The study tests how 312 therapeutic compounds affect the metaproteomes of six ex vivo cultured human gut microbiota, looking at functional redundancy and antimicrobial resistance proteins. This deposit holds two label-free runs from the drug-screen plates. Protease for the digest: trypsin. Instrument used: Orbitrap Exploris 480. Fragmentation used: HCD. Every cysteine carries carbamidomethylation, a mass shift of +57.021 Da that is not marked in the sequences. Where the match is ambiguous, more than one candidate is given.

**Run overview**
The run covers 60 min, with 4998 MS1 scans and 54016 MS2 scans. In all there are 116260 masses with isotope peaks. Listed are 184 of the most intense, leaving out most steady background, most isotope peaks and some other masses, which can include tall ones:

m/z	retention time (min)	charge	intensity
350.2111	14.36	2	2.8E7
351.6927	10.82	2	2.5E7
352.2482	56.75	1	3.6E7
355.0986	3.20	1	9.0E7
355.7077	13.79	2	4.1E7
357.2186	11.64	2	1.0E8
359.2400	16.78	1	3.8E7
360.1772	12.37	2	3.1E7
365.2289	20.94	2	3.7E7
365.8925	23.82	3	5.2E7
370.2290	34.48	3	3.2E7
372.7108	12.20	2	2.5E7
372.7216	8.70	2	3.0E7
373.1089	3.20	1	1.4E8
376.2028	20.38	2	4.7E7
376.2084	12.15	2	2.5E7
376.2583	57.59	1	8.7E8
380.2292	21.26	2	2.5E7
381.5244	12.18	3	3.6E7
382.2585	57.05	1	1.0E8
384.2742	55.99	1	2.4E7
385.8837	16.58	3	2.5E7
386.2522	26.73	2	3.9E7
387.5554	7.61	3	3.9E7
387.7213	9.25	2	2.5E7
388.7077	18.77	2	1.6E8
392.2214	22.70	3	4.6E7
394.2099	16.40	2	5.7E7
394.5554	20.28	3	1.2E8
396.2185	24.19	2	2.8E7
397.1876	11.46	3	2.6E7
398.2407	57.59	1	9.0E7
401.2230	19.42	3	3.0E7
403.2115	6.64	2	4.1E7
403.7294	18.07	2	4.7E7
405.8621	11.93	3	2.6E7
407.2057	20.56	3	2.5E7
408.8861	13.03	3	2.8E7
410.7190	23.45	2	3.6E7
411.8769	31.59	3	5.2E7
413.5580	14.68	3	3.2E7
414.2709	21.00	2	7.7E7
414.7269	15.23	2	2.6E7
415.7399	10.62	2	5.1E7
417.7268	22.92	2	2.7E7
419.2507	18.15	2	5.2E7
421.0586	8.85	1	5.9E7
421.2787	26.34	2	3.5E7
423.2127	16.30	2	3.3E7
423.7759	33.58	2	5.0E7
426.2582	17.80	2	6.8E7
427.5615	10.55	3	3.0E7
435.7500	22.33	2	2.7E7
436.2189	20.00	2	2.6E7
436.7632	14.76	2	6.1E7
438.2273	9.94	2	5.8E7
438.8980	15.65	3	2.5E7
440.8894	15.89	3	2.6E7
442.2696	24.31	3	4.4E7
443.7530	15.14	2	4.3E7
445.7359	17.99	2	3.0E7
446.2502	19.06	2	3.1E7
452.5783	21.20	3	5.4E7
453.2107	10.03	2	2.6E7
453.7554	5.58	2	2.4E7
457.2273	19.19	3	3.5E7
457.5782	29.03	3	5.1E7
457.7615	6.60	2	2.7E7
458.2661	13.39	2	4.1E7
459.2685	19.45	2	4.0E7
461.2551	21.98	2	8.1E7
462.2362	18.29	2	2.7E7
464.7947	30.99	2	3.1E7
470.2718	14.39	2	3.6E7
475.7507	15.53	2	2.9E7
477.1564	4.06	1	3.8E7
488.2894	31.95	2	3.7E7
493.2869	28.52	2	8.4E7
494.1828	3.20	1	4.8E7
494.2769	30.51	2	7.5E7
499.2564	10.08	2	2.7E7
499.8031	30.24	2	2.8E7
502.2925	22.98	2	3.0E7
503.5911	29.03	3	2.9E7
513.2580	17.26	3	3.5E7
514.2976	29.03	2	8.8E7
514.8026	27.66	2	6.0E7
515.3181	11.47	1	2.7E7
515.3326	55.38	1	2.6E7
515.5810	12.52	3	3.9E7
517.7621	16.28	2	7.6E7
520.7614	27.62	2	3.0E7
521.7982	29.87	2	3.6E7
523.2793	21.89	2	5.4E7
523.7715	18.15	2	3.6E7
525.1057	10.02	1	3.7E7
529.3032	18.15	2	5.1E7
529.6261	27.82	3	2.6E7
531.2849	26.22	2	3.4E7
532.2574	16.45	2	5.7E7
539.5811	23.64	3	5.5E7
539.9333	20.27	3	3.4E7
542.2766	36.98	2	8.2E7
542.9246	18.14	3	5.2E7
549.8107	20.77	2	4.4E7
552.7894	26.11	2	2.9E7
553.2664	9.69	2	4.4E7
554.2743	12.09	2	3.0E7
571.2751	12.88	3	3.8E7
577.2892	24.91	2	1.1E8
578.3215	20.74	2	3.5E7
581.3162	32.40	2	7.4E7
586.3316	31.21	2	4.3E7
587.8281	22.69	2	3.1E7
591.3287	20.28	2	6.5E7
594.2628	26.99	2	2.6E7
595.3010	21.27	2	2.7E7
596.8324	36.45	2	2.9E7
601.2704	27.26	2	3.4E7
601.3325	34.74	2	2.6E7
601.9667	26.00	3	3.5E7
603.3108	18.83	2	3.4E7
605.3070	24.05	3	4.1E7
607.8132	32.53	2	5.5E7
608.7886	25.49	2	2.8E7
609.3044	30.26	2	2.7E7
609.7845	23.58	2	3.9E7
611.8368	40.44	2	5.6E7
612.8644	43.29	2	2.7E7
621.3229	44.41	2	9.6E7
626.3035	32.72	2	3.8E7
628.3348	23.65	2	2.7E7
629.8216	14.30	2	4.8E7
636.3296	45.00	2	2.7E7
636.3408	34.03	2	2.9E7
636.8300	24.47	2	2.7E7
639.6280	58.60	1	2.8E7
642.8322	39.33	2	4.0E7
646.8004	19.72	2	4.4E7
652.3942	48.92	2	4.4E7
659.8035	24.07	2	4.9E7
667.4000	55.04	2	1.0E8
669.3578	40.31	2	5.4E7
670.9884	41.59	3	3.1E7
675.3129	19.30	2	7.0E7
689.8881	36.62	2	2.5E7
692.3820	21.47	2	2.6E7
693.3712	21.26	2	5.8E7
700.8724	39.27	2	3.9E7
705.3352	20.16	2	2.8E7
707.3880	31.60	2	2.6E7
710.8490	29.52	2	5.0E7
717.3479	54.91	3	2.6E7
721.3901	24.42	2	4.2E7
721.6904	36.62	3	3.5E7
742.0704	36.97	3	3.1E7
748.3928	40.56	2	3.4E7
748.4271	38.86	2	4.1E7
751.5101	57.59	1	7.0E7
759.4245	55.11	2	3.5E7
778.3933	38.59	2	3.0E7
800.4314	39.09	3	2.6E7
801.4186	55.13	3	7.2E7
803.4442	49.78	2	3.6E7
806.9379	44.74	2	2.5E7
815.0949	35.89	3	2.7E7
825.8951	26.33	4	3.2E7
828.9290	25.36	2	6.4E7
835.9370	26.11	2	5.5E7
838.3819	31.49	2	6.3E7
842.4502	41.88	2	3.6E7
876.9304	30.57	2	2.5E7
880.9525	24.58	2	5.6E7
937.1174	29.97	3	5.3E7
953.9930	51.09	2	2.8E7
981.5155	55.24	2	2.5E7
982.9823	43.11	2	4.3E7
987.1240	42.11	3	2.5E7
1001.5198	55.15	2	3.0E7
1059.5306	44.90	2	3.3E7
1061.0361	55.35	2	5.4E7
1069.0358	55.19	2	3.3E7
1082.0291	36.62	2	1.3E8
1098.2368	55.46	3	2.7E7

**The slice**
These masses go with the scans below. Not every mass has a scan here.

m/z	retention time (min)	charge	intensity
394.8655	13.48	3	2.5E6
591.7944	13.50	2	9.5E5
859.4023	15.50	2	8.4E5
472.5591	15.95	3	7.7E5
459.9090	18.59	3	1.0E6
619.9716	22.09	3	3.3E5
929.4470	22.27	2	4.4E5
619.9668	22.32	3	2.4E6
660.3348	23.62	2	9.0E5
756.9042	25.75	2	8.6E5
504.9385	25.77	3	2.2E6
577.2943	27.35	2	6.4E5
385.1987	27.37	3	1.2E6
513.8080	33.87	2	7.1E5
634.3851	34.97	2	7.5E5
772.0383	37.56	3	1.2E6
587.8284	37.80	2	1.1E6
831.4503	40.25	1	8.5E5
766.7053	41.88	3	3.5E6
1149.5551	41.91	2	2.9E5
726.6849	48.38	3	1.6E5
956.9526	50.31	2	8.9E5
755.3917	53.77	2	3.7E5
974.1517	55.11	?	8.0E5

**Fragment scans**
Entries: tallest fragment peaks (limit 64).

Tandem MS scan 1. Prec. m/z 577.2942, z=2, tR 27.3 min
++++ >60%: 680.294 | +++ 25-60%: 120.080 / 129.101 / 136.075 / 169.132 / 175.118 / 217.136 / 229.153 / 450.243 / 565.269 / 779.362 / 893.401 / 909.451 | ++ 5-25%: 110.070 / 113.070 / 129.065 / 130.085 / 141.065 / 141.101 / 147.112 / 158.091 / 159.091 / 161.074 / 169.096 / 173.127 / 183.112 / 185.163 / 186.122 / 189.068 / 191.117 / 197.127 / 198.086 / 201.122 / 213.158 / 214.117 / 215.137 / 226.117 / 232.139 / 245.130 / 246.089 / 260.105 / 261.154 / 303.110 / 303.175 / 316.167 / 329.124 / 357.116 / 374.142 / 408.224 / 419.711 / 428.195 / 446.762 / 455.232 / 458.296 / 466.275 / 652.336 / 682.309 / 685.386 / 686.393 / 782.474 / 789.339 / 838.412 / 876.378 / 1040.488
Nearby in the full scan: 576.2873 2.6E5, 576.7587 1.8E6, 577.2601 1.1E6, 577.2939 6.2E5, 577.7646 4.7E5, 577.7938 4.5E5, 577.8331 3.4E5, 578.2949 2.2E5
Candidates: {"IMAWADKYR": 0.99}
Identified fragments: 217.136 a2 | 909.451 y7 | 136.075 immonium Y | 175.118 y1 | 245.130 b2 | 652.336 y5 | 838.412 y6 | 1040.488 y8 | 466.275 y3 | 159.091 immonium W | 158.091 y1-NH3 | 455.232 y7(2+) | 419.711 y6(2+) | 316.167 b3
Likely co-fragmented peptide: AGMNVDDFAGR (2+), giving 129.065 b2 | 232.139 y2 | 260.105 b3 | 303.175 y3 | 450.243 y4 | 565.269 y5 | 680.294 y6 | 779.362 y7 | 893.401 y8

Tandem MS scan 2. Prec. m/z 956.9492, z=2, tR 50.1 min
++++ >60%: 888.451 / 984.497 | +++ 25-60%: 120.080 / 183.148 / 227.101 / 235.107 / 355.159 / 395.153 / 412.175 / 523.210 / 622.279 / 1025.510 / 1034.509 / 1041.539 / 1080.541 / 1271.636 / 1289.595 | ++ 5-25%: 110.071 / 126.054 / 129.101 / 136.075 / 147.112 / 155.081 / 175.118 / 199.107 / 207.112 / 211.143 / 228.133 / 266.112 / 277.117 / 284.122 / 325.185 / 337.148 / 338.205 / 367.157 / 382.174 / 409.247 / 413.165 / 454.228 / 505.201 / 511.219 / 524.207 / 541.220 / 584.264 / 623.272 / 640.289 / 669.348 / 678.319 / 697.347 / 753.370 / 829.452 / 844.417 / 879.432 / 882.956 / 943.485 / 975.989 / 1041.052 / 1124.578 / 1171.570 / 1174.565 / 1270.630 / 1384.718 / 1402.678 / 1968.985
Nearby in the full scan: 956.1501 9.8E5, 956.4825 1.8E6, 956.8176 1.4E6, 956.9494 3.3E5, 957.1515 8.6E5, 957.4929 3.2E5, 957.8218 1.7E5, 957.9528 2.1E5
Candidates: {"SFFEIDSEEGPWATGLK": 0.90}
Identified fragments: 120.080 immonium F | 1289.595 y12 | 235.107 b2 | 207.112 a2 | 829.452 y8 | 1174.565 y11 | 382.174 b3 | 1402.678 y13 | 129.101 y1-H2O | 511.219 b4 | 147.112 y1

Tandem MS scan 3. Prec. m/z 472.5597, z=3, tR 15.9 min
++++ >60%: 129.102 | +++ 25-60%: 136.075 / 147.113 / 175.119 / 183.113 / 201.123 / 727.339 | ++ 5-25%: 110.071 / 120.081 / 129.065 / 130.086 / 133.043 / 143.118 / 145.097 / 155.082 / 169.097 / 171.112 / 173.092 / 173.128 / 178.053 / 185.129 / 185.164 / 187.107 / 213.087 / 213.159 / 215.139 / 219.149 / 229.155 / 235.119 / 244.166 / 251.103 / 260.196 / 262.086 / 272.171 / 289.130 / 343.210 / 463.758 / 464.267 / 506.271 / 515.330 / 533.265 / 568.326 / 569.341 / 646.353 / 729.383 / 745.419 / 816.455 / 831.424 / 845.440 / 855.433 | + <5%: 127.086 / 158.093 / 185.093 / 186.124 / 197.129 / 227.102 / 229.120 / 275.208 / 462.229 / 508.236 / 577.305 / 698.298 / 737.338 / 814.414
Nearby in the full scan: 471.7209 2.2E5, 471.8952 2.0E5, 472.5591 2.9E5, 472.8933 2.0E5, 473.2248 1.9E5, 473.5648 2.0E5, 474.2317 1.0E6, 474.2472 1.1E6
Candidates: {"EVATCKPEYYR": 0.99}
Identified fragments: 136.075 immonium Y | 727.339 y5 | 201.123 a2 | 175.119 y1 | 133.043 immonium C(cam) | 855.433 y6 | 229.120 b2 | 158.093 y1-NH3 | 508.236 y7(2+)

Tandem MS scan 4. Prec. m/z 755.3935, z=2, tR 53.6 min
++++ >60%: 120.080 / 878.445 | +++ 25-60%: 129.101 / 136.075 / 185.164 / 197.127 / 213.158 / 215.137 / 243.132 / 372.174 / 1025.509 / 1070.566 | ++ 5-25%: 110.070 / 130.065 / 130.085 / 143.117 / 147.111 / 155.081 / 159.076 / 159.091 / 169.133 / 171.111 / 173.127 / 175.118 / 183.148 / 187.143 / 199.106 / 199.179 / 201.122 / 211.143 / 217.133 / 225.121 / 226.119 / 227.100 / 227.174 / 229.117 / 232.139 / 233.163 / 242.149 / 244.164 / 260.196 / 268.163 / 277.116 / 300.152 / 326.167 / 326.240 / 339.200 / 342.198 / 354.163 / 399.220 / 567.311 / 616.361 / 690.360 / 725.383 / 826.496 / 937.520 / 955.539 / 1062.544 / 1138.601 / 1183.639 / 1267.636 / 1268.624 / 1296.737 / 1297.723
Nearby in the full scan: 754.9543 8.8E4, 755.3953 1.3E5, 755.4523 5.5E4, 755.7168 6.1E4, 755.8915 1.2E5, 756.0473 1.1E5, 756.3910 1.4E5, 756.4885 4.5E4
Candidates: {"ELELFPTWYVGR": 0.99}
Identified fragments: 878.445 y7 | 120.080 immonium F | 136.075 immonium Y | 215.137 a2 | 243.132 b2 | 1025.509 y8 | 372.174 b3 | 354.163 b3-H2O | 171.111 internal PT-CO | 225.121 b2-H2O | 175.118 y1 | 159.091 immonium W | 1138.601 y9 | 1267.636 y10 | 199.106 internal PT | 232.139 y2

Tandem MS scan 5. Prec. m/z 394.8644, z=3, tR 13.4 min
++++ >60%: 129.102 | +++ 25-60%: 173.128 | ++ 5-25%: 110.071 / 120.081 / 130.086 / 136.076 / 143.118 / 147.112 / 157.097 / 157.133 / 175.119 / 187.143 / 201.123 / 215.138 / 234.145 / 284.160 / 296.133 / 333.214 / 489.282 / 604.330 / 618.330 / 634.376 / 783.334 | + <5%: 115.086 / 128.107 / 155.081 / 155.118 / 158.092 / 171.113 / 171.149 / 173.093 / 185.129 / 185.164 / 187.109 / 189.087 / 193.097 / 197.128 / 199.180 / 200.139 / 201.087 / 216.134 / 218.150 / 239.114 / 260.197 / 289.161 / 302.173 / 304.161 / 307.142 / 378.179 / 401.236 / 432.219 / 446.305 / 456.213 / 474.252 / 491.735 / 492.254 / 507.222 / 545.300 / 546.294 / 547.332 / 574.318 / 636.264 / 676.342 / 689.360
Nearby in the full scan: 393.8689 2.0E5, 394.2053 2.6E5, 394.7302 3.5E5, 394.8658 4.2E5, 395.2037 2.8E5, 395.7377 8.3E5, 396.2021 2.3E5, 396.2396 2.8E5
Candidates: {"TVAKFEEACK": 0.99}
Identified fragments: 129.102 y1-H2O | 173.128 a2 | 147.112 y1 | 120.081 immonium F | 783.334 y6 | 130.086 y1-NH3 | 201.123 b2 | 307.142 y2 | 456.213 y7(2+) | 378.179 y3 | 636.264 y5 | 507.222 y4 | 491.735 y8(2+)

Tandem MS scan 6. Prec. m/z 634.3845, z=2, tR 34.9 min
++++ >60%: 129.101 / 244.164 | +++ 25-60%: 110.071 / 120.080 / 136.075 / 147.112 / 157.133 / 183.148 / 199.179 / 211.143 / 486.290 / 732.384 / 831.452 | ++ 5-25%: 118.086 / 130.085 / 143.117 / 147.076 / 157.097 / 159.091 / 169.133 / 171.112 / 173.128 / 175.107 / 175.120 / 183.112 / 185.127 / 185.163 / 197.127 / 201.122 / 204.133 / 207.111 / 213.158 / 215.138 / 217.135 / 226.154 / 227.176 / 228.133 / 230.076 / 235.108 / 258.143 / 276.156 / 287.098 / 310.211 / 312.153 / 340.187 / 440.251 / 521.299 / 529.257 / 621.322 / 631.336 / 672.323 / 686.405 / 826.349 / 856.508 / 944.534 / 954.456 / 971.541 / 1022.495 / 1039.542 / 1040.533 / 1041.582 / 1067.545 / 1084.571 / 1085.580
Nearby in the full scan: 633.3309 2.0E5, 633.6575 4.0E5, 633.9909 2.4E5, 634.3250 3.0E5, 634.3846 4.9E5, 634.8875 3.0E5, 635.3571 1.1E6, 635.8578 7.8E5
Candidates: {"LIPLVTAEQVGK": 0.99}
Identified fragments: 129.101 y1-H2O | 831.452 y8 | 147.112 y1 | 732.384 y7 | 199.179 a2 | 1041.582 y10 | 521.299 y10(2+) | 944.534 y9 | 130.085 y1-NH3 | 310.211 internal PLV | 631.336 y6 | 204.133 y2 | 227.176 b2
Likely co-fragmented peptide: AINDGISLPIEK (2+), giving 185.127 b2 | 276.156 y2 | 486.290 y4 | 686.405 y6 | 856.508 y8 | 971.541 y9 | 1085.580 y10

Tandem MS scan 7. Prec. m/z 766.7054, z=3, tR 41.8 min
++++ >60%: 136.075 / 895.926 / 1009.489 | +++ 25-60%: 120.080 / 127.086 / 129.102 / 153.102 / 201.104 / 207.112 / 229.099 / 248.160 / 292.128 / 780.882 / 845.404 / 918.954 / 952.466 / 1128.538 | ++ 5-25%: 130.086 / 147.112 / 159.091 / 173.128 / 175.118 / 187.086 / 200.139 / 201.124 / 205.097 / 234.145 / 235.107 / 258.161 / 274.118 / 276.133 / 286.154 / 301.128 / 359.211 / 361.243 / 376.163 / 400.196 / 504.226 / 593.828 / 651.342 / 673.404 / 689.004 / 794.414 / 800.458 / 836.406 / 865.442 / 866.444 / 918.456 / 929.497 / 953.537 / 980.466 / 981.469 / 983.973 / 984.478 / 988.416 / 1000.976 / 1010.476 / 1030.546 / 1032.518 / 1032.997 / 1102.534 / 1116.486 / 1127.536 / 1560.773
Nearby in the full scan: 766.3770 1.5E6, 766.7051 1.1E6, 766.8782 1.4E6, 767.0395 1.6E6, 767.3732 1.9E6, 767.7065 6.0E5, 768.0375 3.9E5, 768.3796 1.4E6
Candidates: {"YAPMFQTGEDKTEYYLLTK": 0.99}
Identified fragments: 136.075 immonium Y | 207.112 a2 | 120.080 immonium F | 129.102 y1-H2O | 780.882 y13(2+) | 248.160 y2 | 918.954 y15(2+) M+1 | 147.112 y1 | 235.107 b2 | 984.478 y16(2+) M+1 | 918.456 y15(2+) | 361.243 y3 | 836.406 y14-NH3(2+) | 1030.546 y8 | 130.086 y1-NH3 | 983.973 y16(2+) | 800.458 y6 | 504.226 internal PMFQ | 929.497 y7 | 1560.773 y13

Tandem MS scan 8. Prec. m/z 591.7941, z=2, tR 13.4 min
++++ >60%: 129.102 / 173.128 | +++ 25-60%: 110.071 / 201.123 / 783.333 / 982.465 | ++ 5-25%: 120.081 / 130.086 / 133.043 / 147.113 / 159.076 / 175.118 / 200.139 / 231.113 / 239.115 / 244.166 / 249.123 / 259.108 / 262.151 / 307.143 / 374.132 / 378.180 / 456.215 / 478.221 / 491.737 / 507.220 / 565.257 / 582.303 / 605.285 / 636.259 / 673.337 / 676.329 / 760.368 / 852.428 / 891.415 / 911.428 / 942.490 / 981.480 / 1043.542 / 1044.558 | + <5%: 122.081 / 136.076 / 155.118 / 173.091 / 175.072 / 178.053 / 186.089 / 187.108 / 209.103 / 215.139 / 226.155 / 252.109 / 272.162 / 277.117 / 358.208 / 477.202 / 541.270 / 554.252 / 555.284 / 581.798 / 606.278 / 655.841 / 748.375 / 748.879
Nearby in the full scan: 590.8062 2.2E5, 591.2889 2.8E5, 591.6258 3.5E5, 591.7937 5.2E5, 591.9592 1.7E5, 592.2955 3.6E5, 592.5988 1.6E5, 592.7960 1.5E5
Same neutral mass as scan 5, at another charge and at about the same time. The peaks in common include scan 5's y1, y2, y3, y4, y5, y6, y7(2+) and y8(2+).
Candidates: {"TVAKFEEACK": 0.99}
Identified fragments: 129.102 y1-H2O | 173.128 a2 | 982.465 y8 | 783.333 y6 | 201.123 b2 | 200.139 internal AK | 120.081 immonium F | 147.113 y1 | 249.123 internal FE-CO | 911.428 y7 | 307.143 y2 | 244.166 a3 | 378.180 y3 | 491.737 y8(2+) | 130.086 y1-NH3 | 133.043 immonium C(cam) | 456.215 y7(2+) | 636.259 y5 | 507.220 y4 | 259.108 internal FE-H2O | 272.162 b3 | 277.117 internal FE | 541.270 y9(2+)

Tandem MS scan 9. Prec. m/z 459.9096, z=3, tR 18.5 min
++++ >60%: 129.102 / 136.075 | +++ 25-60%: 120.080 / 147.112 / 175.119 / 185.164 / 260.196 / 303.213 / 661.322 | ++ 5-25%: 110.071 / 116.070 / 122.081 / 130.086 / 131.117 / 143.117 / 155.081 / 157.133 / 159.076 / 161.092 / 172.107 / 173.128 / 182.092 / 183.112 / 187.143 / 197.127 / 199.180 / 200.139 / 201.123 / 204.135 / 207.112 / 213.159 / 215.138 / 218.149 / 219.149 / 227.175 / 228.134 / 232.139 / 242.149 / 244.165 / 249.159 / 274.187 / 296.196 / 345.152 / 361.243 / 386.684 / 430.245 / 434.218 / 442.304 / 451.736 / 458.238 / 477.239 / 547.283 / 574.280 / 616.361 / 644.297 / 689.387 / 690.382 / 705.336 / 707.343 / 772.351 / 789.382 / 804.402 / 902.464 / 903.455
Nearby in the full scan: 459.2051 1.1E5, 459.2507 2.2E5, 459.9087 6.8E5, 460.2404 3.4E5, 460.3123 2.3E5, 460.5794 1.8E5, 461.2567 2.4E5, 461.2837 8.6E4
Candidates: {"QAYILQNEDKR": 0.99}
Identified fragments: 136.075 immonium Y | 175.119 y1 | 303.213 y2 | 661.322 y5 | 789.382 y6 | 458.238 b4-H2O | 451.736 y7(2+) | 345.152 b3-H2O | 902.464 y7 | 772.351 y6-NH3 | 386.684 y6-NH3(2+) | 182.092 b2-H2O | 644.297 y5-NH3 | 172.107 a2 | 547.283 y4

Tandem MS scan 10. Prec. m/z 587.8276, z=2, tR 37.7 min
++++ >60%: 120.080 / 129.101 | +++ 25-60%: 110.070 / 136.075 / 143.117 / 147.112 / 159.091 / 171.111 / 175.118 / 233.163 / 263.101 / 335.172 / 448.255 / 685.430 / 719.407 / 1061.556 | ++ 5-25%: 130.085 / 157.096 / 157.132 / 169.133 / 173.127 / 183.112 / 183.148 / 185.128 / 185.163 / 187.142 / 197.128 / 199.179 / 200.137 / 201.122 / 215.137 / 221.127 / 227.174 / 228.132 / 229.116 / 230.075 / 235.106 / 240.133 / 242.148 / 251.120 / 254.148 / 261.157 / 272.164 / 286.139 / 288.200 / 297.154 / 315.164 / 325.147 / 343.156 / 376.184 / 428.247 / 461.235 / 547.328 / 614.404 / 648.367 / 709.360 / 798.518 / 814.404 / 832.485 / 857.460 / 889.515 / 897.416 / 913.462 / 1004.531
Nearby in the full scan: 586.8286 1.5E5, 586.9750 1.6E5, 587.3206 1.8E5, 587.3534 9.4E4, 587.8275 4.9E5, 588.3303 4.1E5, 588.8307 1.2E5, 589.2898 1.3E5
Candidates: {"IGDGIATVIGMK": 0.99}
Identified fragments: 129.101 y1-H2O | 719.407 y7 | 1061.556 y11 | 171.111 b2 | 147.112 y1 | 143.117 a2 | 448.255 y4 | 335.172 y3 | 130.085 y1-NH3 | 648.367 y6 | 343.156 b4 | 1004.531 y10 | 889.515 y9 | 286.139 b3 | 315.164 a4 | 547.328 y5 | 242.148 internal GIA | 832.485 y8 | 325.147 b4-H2O | 230.075 internal GDG

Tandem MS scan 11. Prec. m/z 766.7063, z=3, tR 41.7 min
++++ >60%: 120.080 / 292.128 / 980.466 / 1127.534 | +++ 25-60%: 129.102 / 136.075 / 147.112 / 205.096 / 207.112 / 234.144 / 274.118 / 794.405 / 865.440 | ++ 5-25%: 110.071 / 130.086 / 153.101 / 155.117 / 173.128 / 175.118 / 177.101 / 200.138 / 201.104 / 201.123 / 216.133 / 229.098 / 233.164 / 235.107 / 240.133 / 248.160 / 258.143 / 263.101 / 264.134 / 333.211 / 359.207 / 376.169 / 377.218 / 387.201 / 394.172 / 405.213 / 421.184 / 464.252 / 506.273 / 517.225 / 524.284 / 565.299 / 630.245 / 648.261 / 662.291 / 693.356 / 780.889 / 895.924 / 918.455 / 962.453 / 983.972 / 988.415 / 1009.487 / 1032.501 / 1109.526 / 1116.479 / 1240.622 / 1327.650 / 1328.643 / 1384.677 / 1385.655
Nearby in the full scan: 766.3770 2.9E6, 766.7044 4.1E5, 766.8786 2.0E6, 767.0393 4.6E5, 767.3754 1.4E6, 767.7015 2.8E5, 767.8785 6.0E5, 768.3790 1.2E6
Same precursor as scan 7 and at about the same time. Shared peaks include scan 7's b2, y1, y2, y13(2+), y15(2+) and y16(2+).
Candidates: {"YAPMFQTGEDKTEYYLLTK": 0.90}
Identified fragments: 120.080 immonium F | 136.075 immonium Y | 129.102 y1-H2O | 207.112 a2 | 147.112 y1 | 235.107 b2 | 248.160 y2 | 130.086 y1-NH3 | 918.455 y15(2+) | 780.889 y13(2+) | 983.972 y16(2+) | 376.169 internal PMF | 1032.501 y17(2+) | 662.291 internal PMFQTG

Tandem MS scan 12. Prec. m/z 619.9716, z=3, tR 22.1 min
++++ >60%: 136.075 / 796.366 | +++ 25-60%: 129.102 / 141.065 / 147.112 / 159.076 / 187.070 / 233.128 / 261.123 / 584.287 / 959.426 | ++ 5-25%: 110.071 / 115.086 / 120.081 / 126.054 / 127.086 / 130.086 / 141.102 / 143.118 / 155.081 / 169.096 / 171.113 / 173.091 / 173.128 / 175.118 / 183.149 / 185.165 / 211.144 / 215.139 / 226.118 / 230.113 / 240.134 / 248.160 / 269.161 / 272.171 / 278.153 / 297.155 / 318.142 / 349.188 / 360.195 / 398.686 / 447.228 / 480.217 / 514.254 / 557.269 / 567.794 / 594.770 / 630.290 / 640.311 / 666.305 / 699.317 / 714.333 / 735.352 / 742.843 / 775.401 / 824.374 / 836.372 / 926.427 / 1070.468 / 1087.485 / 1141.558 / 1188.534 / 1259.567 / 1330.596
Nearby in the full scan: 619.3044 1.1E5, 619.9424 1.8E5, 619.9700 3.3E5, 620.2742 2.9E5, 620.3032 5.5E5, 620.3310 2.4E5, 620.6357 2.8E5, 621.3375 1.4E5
Candidates: {"IPYGPAATQYPDHSANR": 0.90}
Identified fragments: 796.366 y7 | 136.075 immonium Y | 233.128 internal PY-CO | 584.287 y5 | 959.426 y8 | 261.123 internal PY | 141.065 internal SA-H2O | 159.076 internal SA | 742.843 y14(2+) | 110.071 immonium H | 1188.534 y10 | 398.686 y7(2+) | 175.118 y1 | 183.149 a2 | 211.144 b2 | 318.142 internal PYG | 1087.485 y9 | 447.228 y4 | 714.333 y13(2+) | 226.118 internal GPA | 169.096 internal PA | 155.081 internal GP | 824.374 y15(2+) | 240.134 internal PAA | 141.102 internal PA-CO | 1259.567 y11 | 1141.558 b11-H2O | 699.317 y6 | 127.086 internal GP-CO | 230.113 internal TQ | 297.155 internal GPAA | 480.217 y8(2+) | 594.770 y10(2+) | 557.269 internal PYGPAA | 173.091 internal AT | 630.290 y11(2+) | 1070.468 y9-NH3 | 360.195 y3 | 1330.596 y12

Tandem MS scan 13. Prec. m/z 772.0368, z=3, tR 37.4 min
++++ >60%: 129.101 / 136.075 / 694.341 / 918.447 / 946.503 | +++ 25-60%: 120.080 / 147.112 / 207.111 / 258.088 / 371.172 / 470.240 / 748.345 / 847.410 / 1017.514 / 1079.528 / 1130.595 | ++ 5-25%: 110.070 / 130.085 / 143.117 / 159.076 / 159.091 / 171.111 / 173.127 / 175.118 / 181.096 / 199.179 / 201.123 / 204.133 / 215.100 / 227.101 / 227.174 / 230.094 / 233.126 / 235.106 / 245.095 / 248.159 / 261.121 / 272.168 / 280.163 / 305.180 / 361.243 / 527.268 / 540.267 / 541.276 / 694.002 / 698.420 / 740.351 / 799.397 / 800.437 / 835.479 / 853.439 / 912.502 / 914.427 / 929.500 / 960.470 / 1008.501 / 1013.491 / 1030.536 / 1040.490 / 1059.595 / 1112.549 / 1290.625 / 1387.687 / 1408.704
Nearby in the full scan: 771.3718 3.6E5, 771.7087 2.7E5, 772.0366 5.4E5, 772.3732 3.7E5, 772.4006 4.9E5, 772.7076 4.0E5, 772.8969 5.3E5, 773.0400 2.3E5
Against scan 11, this peptide measures about 15.99 Da heavier. Recurring here: scan 11's b2, y1, y2 and y15(2+). Moved by the same mass, divided by the ion's charge: scan 11's y17(2+) to 1040.490.
Candidates: {"YAPM(ox)FQTGEDKTEYYLLTK": 0.90}
Identified fragments: 136.075 immonium Y | 918.447 y15(2+) | 129.101 y1-H2O | 207.111 a2 | 120.080 immonium F | 147.112 y1 | 248.159 y2 | 694.002 y17(3+) | 235.106 b2 | 800.437 y6 | 1030.536 y8 | 1008.501 y17-CH4SO(2+) | 929.500 y7 | 130.085 y1-NH3 | 361.243 y3 | 1040.490 y17(2+)

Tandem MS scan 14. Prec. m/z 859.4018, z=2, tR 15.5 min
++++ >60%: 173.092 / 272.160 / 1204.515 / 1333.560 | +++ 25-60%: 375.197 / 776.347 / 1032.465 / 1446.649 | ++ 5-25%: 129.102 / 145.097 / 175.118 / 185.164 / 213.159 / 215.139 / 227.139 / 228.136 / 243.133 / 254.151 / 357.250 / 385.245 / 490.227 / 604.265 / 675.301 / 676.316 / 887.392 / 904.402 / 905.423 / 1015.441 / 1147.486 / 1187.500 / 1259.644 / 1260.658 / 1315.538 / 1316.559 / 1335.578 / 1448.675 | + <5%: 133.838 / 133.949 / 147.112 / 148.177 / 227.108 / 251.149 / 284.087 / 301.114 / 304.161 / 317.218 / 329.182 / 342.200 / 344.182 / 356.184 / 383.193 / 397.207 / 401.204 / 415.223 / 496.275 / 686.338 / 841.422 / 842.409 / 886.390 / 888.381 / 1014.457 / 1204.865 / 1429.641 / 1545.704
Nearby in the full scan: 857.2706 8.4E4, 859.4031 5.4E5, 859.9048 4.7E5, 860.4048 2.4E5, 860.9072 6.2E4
Candidates: {"TAVIEGDQQTANDAER": 0.99}
Identified fragments: 272.160 b3 | 1204.515 y11 | 1333.560 y12 | 173.092 b2 | 776.347 y7 | 1446.649 y13 | 1032.465 y9 | 375.197 y3 | 904.402 y8 | 675.301 y6 | 175.118 y1 | 145.097 a2 | 1147.486 y10 | 1315.538 y12-H2O | 185.164 internal VI-CO | 1015.441 y9-NH3 | 243.133 internal IE | 213.159 internal VI | 604.265 y5 | 385.245 b4 | 215.139 internal IE-CO | 1187.500 y11-NH3 | 490.227 y4 | 887.392 y8-NH3 | 357.250 a4 | 254.151 b3-H2O | 304.161 y2 | 1429.641 y13-NH3 | 301.114 internal GDQ | 886.390 y8-H2O | 496.275 b5-H2O | 1014.457 y9-H2O | 342.200 internal VIE | 1545.704 y14 | 686.338 b7

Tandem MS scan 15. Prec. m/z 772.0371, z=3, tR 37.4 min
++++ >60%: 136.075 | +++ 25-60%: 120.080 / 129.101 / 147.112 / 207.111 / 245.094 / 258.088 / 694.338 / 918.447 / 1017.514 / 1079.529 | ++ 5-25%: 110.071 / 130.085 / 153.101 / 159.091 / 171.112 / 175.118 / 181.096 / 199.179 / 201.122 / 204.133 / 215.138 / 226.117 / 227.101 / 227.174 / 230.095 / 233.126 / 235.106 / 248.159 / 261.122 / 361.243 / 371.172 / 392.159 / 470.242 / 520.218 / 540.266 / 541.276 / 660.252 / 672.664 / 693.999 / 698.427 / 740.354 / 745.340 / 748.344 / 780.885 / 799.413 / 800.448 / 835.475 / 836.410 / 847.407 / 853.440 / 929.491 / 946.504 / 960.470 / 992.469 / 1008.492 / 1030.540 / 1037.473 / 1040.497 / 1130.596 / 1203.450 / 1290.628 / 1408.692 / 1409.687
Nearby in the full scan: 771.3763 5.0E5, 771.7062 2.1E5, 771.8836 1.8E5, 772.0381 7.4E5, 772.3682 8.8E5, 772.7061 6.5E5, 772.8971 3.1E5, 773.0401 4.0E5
The same precursor as scan 13 and at about the same time. Recurring here: that scan's y2, y3, y6, y7, y8, y15(2+), y17(2+) and y17(3+).
Candidates: {"YAPM(ox)FQTGEDKTEYYLLTK": 0.99}
Identified fragments: 136.075 immonium Y | 129.101 y1-H2O | 207.111 a2 | 918.447 y15(2+) | 120.080 immonium F | 147.112 y1 | 248.159 y2 | 235.106 b2 | 693.999 y17(3+) | 1030.540 y8 | 361.243 y3 | 800.448 y6 | 130.085 y1-NH3 | 929.491 y7 | 1008.492 y17-CH4SO(2+) | 1040.497 y17(2+) | 520.218 internal PM(ox)FQ | 392.159 internal PM(ox)F | 836.410 y14-NH3(2+) | 780.885 y13(2+)

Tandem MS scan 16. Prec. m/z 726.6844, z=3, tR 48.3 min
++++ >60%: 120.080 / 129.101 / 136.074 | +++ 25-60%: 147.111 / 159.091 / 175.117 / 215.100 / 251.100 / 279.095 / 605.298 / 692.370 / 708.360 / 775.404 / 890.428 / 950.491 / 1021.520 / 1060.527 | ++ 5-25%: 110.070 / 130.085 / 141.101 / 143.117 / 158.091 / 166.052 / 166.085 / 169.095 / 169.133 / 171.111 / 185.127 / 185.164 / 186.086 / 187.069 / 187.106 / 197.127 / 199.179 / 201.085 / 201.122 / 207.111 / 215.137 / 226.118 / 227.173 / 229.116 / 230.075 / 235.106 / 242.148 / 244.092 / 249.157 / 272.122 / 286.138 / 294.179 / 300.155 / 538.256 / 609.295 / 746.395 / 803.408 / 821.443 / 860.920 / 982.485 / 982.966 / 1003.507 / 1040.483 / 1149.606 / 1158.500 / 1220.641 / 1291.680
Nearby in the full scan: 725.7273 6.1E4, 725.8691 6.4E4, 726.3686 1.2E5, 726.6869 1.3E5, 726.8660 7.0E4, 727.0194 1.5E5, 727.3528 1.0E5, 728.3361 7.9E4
Candidates: {"VDGWDNAEAAKAEIVASFER": 0.99}
Identified fragments: 120.080 immonium F | 1021.520 y9 | 175.117 y1 | 159.091 immonium W | 708.360 y6 | 950.491 y8 | 215.100 b2 | 609.295 y5 | 187.106 a2 | 860.920 y16(2+) | 982.485 y18(2+) | 821.443 y7 | 1149.606 y10 | 272.122 b3 | 803.408 y15(2+) | 158.091 y1-NH3 | 1003.507 y9-H2O | 538.256 y4 | 1220.641 y11 | 1291.680 y12 | 746.395 y14(2+) | 226.118 y3(2+)

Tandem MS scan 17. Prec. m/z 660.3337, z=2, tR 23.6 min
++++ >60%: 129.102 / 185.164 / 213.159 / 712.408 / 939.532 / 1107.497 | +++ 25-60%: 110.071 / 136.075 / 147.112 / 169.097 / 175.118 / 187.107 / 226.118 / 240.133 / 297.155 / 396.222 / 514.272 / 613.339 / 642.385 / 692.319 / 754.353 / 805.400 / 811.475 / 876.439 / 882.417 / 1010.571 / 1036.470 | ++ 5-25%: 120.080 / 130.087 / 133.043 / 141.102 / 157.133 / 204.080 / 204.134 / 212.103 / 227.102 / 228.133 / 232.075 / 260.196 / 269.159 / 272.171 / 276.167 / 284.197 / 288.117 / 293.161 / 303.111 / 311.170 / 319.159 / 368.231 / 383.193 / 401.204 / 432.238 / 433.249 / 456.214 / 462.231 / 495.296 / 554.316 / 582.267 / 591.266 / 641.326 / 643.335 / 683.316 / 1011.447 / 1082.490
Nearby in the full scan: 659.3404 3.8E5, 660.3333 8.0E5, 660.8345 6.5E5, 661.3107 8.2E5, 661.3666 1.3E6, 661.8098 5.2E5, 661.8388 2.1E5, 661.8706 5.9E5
Candidates: {"LVACALTEGETR": 0.99}
Identified fragments: 185.164 a2 | 1107.497 y10 | 213.159 b2 | 876.439 y8 | 175.118 y1 | 692.319 y6 | 805.400 y7 | 1036.470 y9 | 303.111 internal ACA | 462.231 y4 | 276.167 y2 | 288.117 internal TEG | 284.197 b3 | 591.266 y5 | 133.043 immonium C(cam) | 401.204 internal LTEG

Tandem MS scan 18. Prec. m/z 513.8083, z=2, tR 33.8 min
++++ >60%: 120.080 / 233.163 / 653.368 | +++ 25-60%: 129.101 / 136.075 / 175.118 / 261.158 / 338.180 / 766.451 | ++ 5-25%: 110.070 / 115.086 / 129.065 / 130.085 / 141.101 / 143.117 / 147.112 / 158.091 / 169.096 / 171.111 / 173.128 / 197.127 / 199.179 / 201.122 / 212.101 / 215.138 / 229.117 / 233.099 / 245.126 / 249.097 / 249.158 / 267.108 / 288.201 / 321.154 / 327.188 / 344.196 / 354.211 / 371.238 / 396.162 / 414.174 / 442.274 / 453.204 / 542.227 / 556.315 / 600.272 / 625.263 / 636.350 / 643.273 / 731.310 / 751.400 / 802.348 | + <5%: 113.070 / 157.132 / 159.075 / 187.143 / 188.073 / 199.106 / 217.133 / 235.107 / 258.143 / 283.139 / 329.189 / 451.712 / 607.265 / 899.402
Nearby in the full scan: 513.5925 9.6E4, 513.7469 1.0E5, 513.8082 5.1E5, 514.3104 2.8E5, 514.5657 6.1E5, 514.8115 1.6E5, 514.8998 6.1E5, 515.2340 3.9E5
Candidates: {"FILPNAPVR": 0.95}
Identified fragments: 653.368 y6 | 120.080 immonium F | 233.163 a2 | 261.158 b2 | 766.451 y7 | 175.118 y1 | 327.188 y6(2+) | 141.101 internal AP-CO | 556.315 y5 | 169.096 internal AP | 197.127 internal PV | 442.274 y4 | 354.211 y3-NH3 | 371.238 y3 | 158.091 y1-NH3 | 212.101 internal PN | 283.139 internal PNA
Likely co-fragmented peptide: EHFAGTPAM(ox)FDFR (3+), giving 267.108 b2 | 414.174 b3 | 731.310 y5 | 802.348 y6 | 899.402 y7

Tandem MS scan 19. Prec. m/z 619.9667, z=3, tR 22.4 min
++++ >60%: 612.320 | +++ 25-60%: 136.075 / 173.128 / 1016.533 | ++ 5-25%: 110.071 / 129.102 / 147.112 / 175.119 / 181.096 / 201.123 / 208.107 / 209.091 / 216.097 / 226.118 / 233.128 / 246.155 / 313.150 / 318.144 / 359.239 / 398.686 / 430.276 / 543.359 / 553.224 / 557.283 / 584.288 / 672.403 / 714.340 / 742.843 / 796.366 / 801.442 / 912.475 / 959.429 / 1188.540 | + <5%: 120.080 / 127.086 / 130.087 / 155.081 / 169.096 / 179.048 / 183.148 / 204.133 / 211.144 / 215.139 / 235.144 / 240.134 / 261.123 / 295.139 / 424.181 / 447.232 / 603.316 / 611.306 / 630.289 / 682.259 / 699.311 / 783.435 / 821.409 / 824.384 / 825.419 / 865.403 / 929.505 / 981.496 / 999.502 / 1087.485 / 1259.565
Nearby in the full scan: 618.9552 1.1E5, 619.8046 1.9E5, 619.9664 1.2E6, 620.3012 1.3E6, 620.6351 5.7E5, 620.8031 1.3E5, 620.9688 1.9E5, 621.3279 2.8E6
The same precursor as scan 12 and at about the same time. Shared peaks include scan 12's y8, y9, y10, y11, y11(2+), y13(2+), y14(2+) and y15(2+).
Candidates: {"IPYGPAATQYPDHSANR": 0.99}
Identified fragments: 136.075 immonium Y | 796.366 y7 | 175.119 y1 | 584.288 y5 | 959.429 y8 | 742.843 y14(2+) | 110.071 immonium H | 226.118 internal GPA | 1188.540 y10 | 714.340 y13(2+) | 398.686 y7(2+) | 318.144 internal PYG | 211.144 b2 | 447.232 y4 | 183.148 a2 | 1087.485 y9 | 1259.565 y11 | 240.134 internal PAA | 824.384 y15(2+) | 699.311 y6 | 630.289 y11(2+)

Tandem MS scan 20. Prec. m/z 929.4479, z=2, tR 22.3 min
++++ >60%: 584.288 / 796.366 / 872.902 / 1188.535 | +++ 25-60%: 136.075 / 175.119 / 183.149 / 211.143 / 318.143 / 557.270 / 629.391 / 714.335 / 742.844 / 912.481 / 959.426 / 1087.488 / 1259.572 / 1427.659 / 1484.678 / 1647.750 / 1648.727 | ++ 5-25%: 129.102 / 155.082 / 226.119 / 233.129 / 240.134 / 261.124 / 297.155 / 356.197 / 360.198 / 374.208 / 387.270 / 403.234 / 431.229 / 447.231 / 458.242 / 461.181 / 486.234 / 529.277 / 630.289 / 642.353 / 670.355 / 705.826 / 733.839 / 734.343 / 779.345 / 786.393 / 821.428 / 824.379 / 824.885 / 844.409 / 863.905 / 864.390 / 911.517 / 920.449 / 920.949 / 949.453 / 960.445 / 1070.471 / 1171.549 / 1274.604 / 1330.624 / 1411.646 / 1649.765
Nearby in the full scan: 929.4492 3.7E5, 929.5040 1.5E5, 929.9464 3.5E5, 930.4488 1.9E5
Same neutral mass as scan 19, at another charge and at about the same time. Recurring here: that scan's y8, y9, y10, y11, y11(2+), y13(2+), y14(2+) and y15(2+).
Candidates: {"IPYGPAATQYPDHSANR": 0.99}
Identified fragments: 796.366 y7 | 872.902 y16(2+) | 584.288 y5 | 1188.535 y10 | 1484.678 y14 | 959.426 y8 | 1647.750 y15 | 211.143 b2 | 1427.659 y13 | 742.844 y14(2+) | 175.119 y1 | 1259.572 y11 | 183.149 a2 | 714.335 y13(2+) | 1087.488 y9 | 318.143 internal PYG | 136.075 immonium Y | 557.270 internal PYGPAA | 431.229 b4 | 864.390 y16-NH3(2+) | 233.129 internal PY-CO | 824.885 y15(2+) M+1 | 226.119 internal GPA | 863.905 y16-H2O(2+) | 920.949 precursor-H2O(2+) M+1 | 734.343 y14-H2O(2+) M+1 | 447.231 y4 | 261.124 internal PY | 824.379 y15(2+) | 670.355 b7 | 733.839 y14-H2O(2+) | 486.234 internal PYGPA | 1070.471 y9-NH3 | 297.155 internal GPAA | 920.449 precursor-H2O(2+) | 403.234 a4 | 374.208 b3 | 630.289 y11(2+) | 779.345 y7-NH3 | 1274.604 b12 | 1411.646 b13 | 705.826 y13-NH3(2+) | 360.198 y3 | 155.082 internal GP | 240.134 internal PAA | 356.197 b3-H2O

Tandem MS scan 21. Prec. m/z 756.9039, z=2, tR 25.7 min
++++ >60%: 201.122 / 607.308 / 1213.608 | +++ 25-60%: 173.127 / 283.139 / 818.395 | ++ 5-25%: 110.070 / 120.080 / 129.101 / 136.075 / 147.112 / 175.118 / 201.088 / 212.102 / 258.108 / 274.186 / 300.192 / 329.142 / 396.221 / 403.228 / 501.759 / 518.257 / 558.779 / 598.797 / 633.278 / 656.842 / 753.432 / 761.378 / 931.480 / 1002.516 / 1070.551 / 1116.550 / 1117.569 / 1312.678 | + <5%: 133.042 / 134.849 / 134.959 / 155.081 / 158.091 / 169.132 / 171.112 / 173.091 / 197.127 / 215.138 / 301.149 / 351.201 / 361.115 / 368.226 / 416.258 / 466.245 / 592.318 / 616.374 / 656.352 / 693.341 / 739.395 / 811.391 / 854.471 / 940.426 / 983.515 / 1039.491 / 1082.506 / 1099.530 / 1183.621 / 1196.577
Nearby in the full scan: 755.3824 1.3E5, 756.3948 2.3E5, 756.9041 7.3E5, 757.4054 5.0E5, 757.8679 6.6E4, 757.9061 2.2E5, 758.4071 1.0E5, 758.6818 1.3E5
Candidates: {"SIVPNALGKDDEVR": 0.99}
Identified fragments: 1213.608 y11 | 607.308 y11(2+) | 201.122 b2 | 173.127 a2 | 818.395 y7 | 283.139 internal PNA | 931.480 y8 | 175.118 y1 | 212.102 internal PN | 274.186 y2 | 1002.516 y9 | 1116.550 y10 | 656.842 y12(2+) | 518.257 y4 | 598.797 y11-NH3(2+) | 558.779 y10(2+) | 403.228 y3 | 633.278 y5 | 501.759 y9(2+) | 300.192 b3 | 396.221 internal PNAL | 761.378 y6 | 1312.678 y12 | 1196.577 y11-NH3 | 1099.530 y10-NH3 | 197.127 internal VP | 301.149 internal GKD | 171.112 internal LG | 169.132 internal VP-CO | 158.091 y1-NH3 | 466.245 y8(2+)

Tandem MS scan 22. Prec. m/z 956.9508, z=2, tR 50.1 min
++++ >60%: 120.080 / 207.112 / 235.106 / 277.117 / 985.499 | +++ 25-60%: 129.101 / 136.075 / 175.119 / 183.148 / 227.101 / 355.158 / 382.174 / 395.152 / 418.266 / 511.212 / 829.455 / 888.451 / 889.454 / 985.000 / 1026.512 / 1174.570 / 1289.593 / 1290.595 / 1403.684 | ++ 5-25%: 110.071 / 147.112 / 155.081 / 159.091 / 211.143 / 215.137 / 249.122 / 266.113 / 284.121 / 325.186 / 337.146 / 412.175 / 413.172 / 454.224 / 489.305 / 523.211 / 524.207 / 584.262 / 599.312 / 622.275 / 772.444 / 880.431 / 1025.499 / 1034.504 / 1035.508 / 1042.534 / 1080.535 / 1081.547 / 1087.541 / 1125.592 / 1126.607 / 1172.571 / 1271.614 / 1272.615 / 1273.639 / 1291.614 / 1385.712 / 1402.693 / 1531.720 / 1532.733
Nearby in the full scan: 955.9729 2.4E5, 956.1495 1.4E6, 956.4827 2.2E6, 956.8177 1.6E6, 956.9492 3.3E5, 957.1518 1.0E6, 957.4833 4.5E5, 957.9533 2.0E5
The same precursor as scan 2 and at about the same time. The peaks in common include that scan's b2, b3, b4, y1, y8, y11, y12 and y13.
Candidates: {"SFFEIDSEEGPWATGLK": 0.99}
Identified fragments: 120.080 immonium F | 235.106 b2 | 207.112 a2 | 1290.595 y12 M+1 | 1289.593 y12 | 382.174 b3 | 829.455 y8 | 129.101 y1-H2O | 1174.570 y11 | 511.212 b4 | 418.266 y4 | 1402.693 y13 | 147.112 y1 | 266.113 internal EGP-H2O | 489.305 y5 | 772.444 y7 | 284.121 internal EGP | 1532.733 y14 M+1 | 1087.541 y10 | 1531.720 y14 | 159.091 immonium W

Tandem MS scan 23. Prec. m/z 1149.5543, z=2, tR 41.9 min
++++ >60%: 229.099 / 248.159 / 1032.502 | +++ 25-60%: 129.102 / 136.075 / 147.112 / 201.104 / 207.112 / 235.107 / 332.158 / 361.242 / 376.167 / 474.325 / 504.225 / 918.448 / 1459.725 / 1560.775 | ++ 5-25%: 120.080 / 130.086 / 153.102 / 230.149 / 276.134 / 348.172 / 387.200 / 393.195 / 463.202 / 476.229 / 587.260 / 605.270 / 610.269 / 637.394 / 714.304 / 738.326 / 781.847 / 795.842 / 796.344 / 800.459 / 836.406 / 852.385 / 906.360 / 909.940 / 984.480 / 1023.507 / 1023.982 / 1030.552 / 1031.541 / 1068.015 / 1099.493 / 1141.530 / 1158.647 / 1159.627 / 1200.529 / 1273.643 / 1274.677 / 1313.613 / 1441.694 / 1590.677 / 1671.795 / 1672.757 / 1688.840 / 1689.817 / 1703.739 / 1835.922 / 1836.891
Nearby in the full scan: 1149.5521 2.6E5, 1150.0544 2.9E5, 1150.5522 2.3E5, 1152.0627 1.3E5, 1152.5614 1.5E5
Same neutral mass as scan 7, at another charge and at about the same time. Shared peaks include scan 7's b2, y1, y2, y3, y6, y8, y13 and y15(2+).
Candidates: {"YAPMFQTGEDKTEYYLLTK": 0.99}
Identified fragments: 1032.502 y17(2+) | 248.159 y2 | 229.099 internal PM | 361.242 y3 | 136.075 immonium Y | 1560.775 y13 | 1459.725 y12 | 201.104 internal PM-CO | 376.167 internal PMF | 129.102 y1-H2O | 504.225 internal PMFQ | 147.112 y1 | 918.448 y15(2+) | 332.158 b3 | 474.325 y4 | 235.107 b2 | 207.112 a2 | 1688.840 y14 | 1671.795 y14-NH3 | 800.459 y6 | 1835.922 y15 | 1023.982 y17-NH3(2+) | 1158.647 y9 | 1273.643 y10 | 1023.507 y17-H2O(2+) | 1068.015 y18(2+) | 637.394 y5 | 276.134 internal FQ | 1030.552 y8 | 130.086 y1-NH3 | 738.326 b6 | 610.269 b5 | 120.080 immonium F | 1441.694 y12-H2O | 605.270 internal PMFQT | 230.149 y2-H2O | 463.202 b4 | 909.940 y15-NH3(2+) | 836.406 y14-NH3(2+)

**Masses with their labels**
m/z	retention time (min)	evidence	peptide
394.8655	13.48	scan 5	TVAKFEEACK
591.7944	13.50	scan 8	TVAKFEEACK
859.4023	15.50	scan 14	TAVIEGDQQTANDAER
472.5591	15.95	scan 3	EVATCKPEYYR
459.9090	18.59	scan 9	QAYILQNEDKR
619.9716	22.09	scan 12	IPYGPAATQYPDHSANR
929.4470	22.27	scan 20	IPYGPAATQYPDHSANR
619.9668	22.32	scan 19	IPYGPAATQYPDHSANR
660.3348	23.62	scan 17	LVACALTEGETR
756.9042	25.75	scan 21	SIVPNALGKDDEVR
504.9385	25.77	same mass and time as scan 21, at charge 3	SIVPNALGKDDEVR
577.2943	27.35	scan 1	IMAWADKYR
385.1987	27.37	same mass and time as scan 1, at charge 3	IMAWADKYR
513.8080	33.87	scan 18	FILPNAPVR
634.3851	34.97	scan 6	LIPLVTAEQVGK
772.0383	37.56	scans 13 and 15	YAPM(ox)FQTGEDKTEYYLLTK
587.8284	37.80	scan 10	IGDGIATVIGMK
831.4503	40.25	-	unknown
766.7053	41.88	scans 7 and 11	YAPMFQTGEDKTEYYLLTK
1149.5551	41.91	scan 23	YAPMFQTGEDKTEYYLLTK
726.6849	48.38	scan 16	VDGWDNAEAAKAEIVASFER
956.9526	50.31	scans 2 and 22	SFFEIDSEEGPWATGLK
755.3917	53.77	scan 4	ELELFPTWYVGR
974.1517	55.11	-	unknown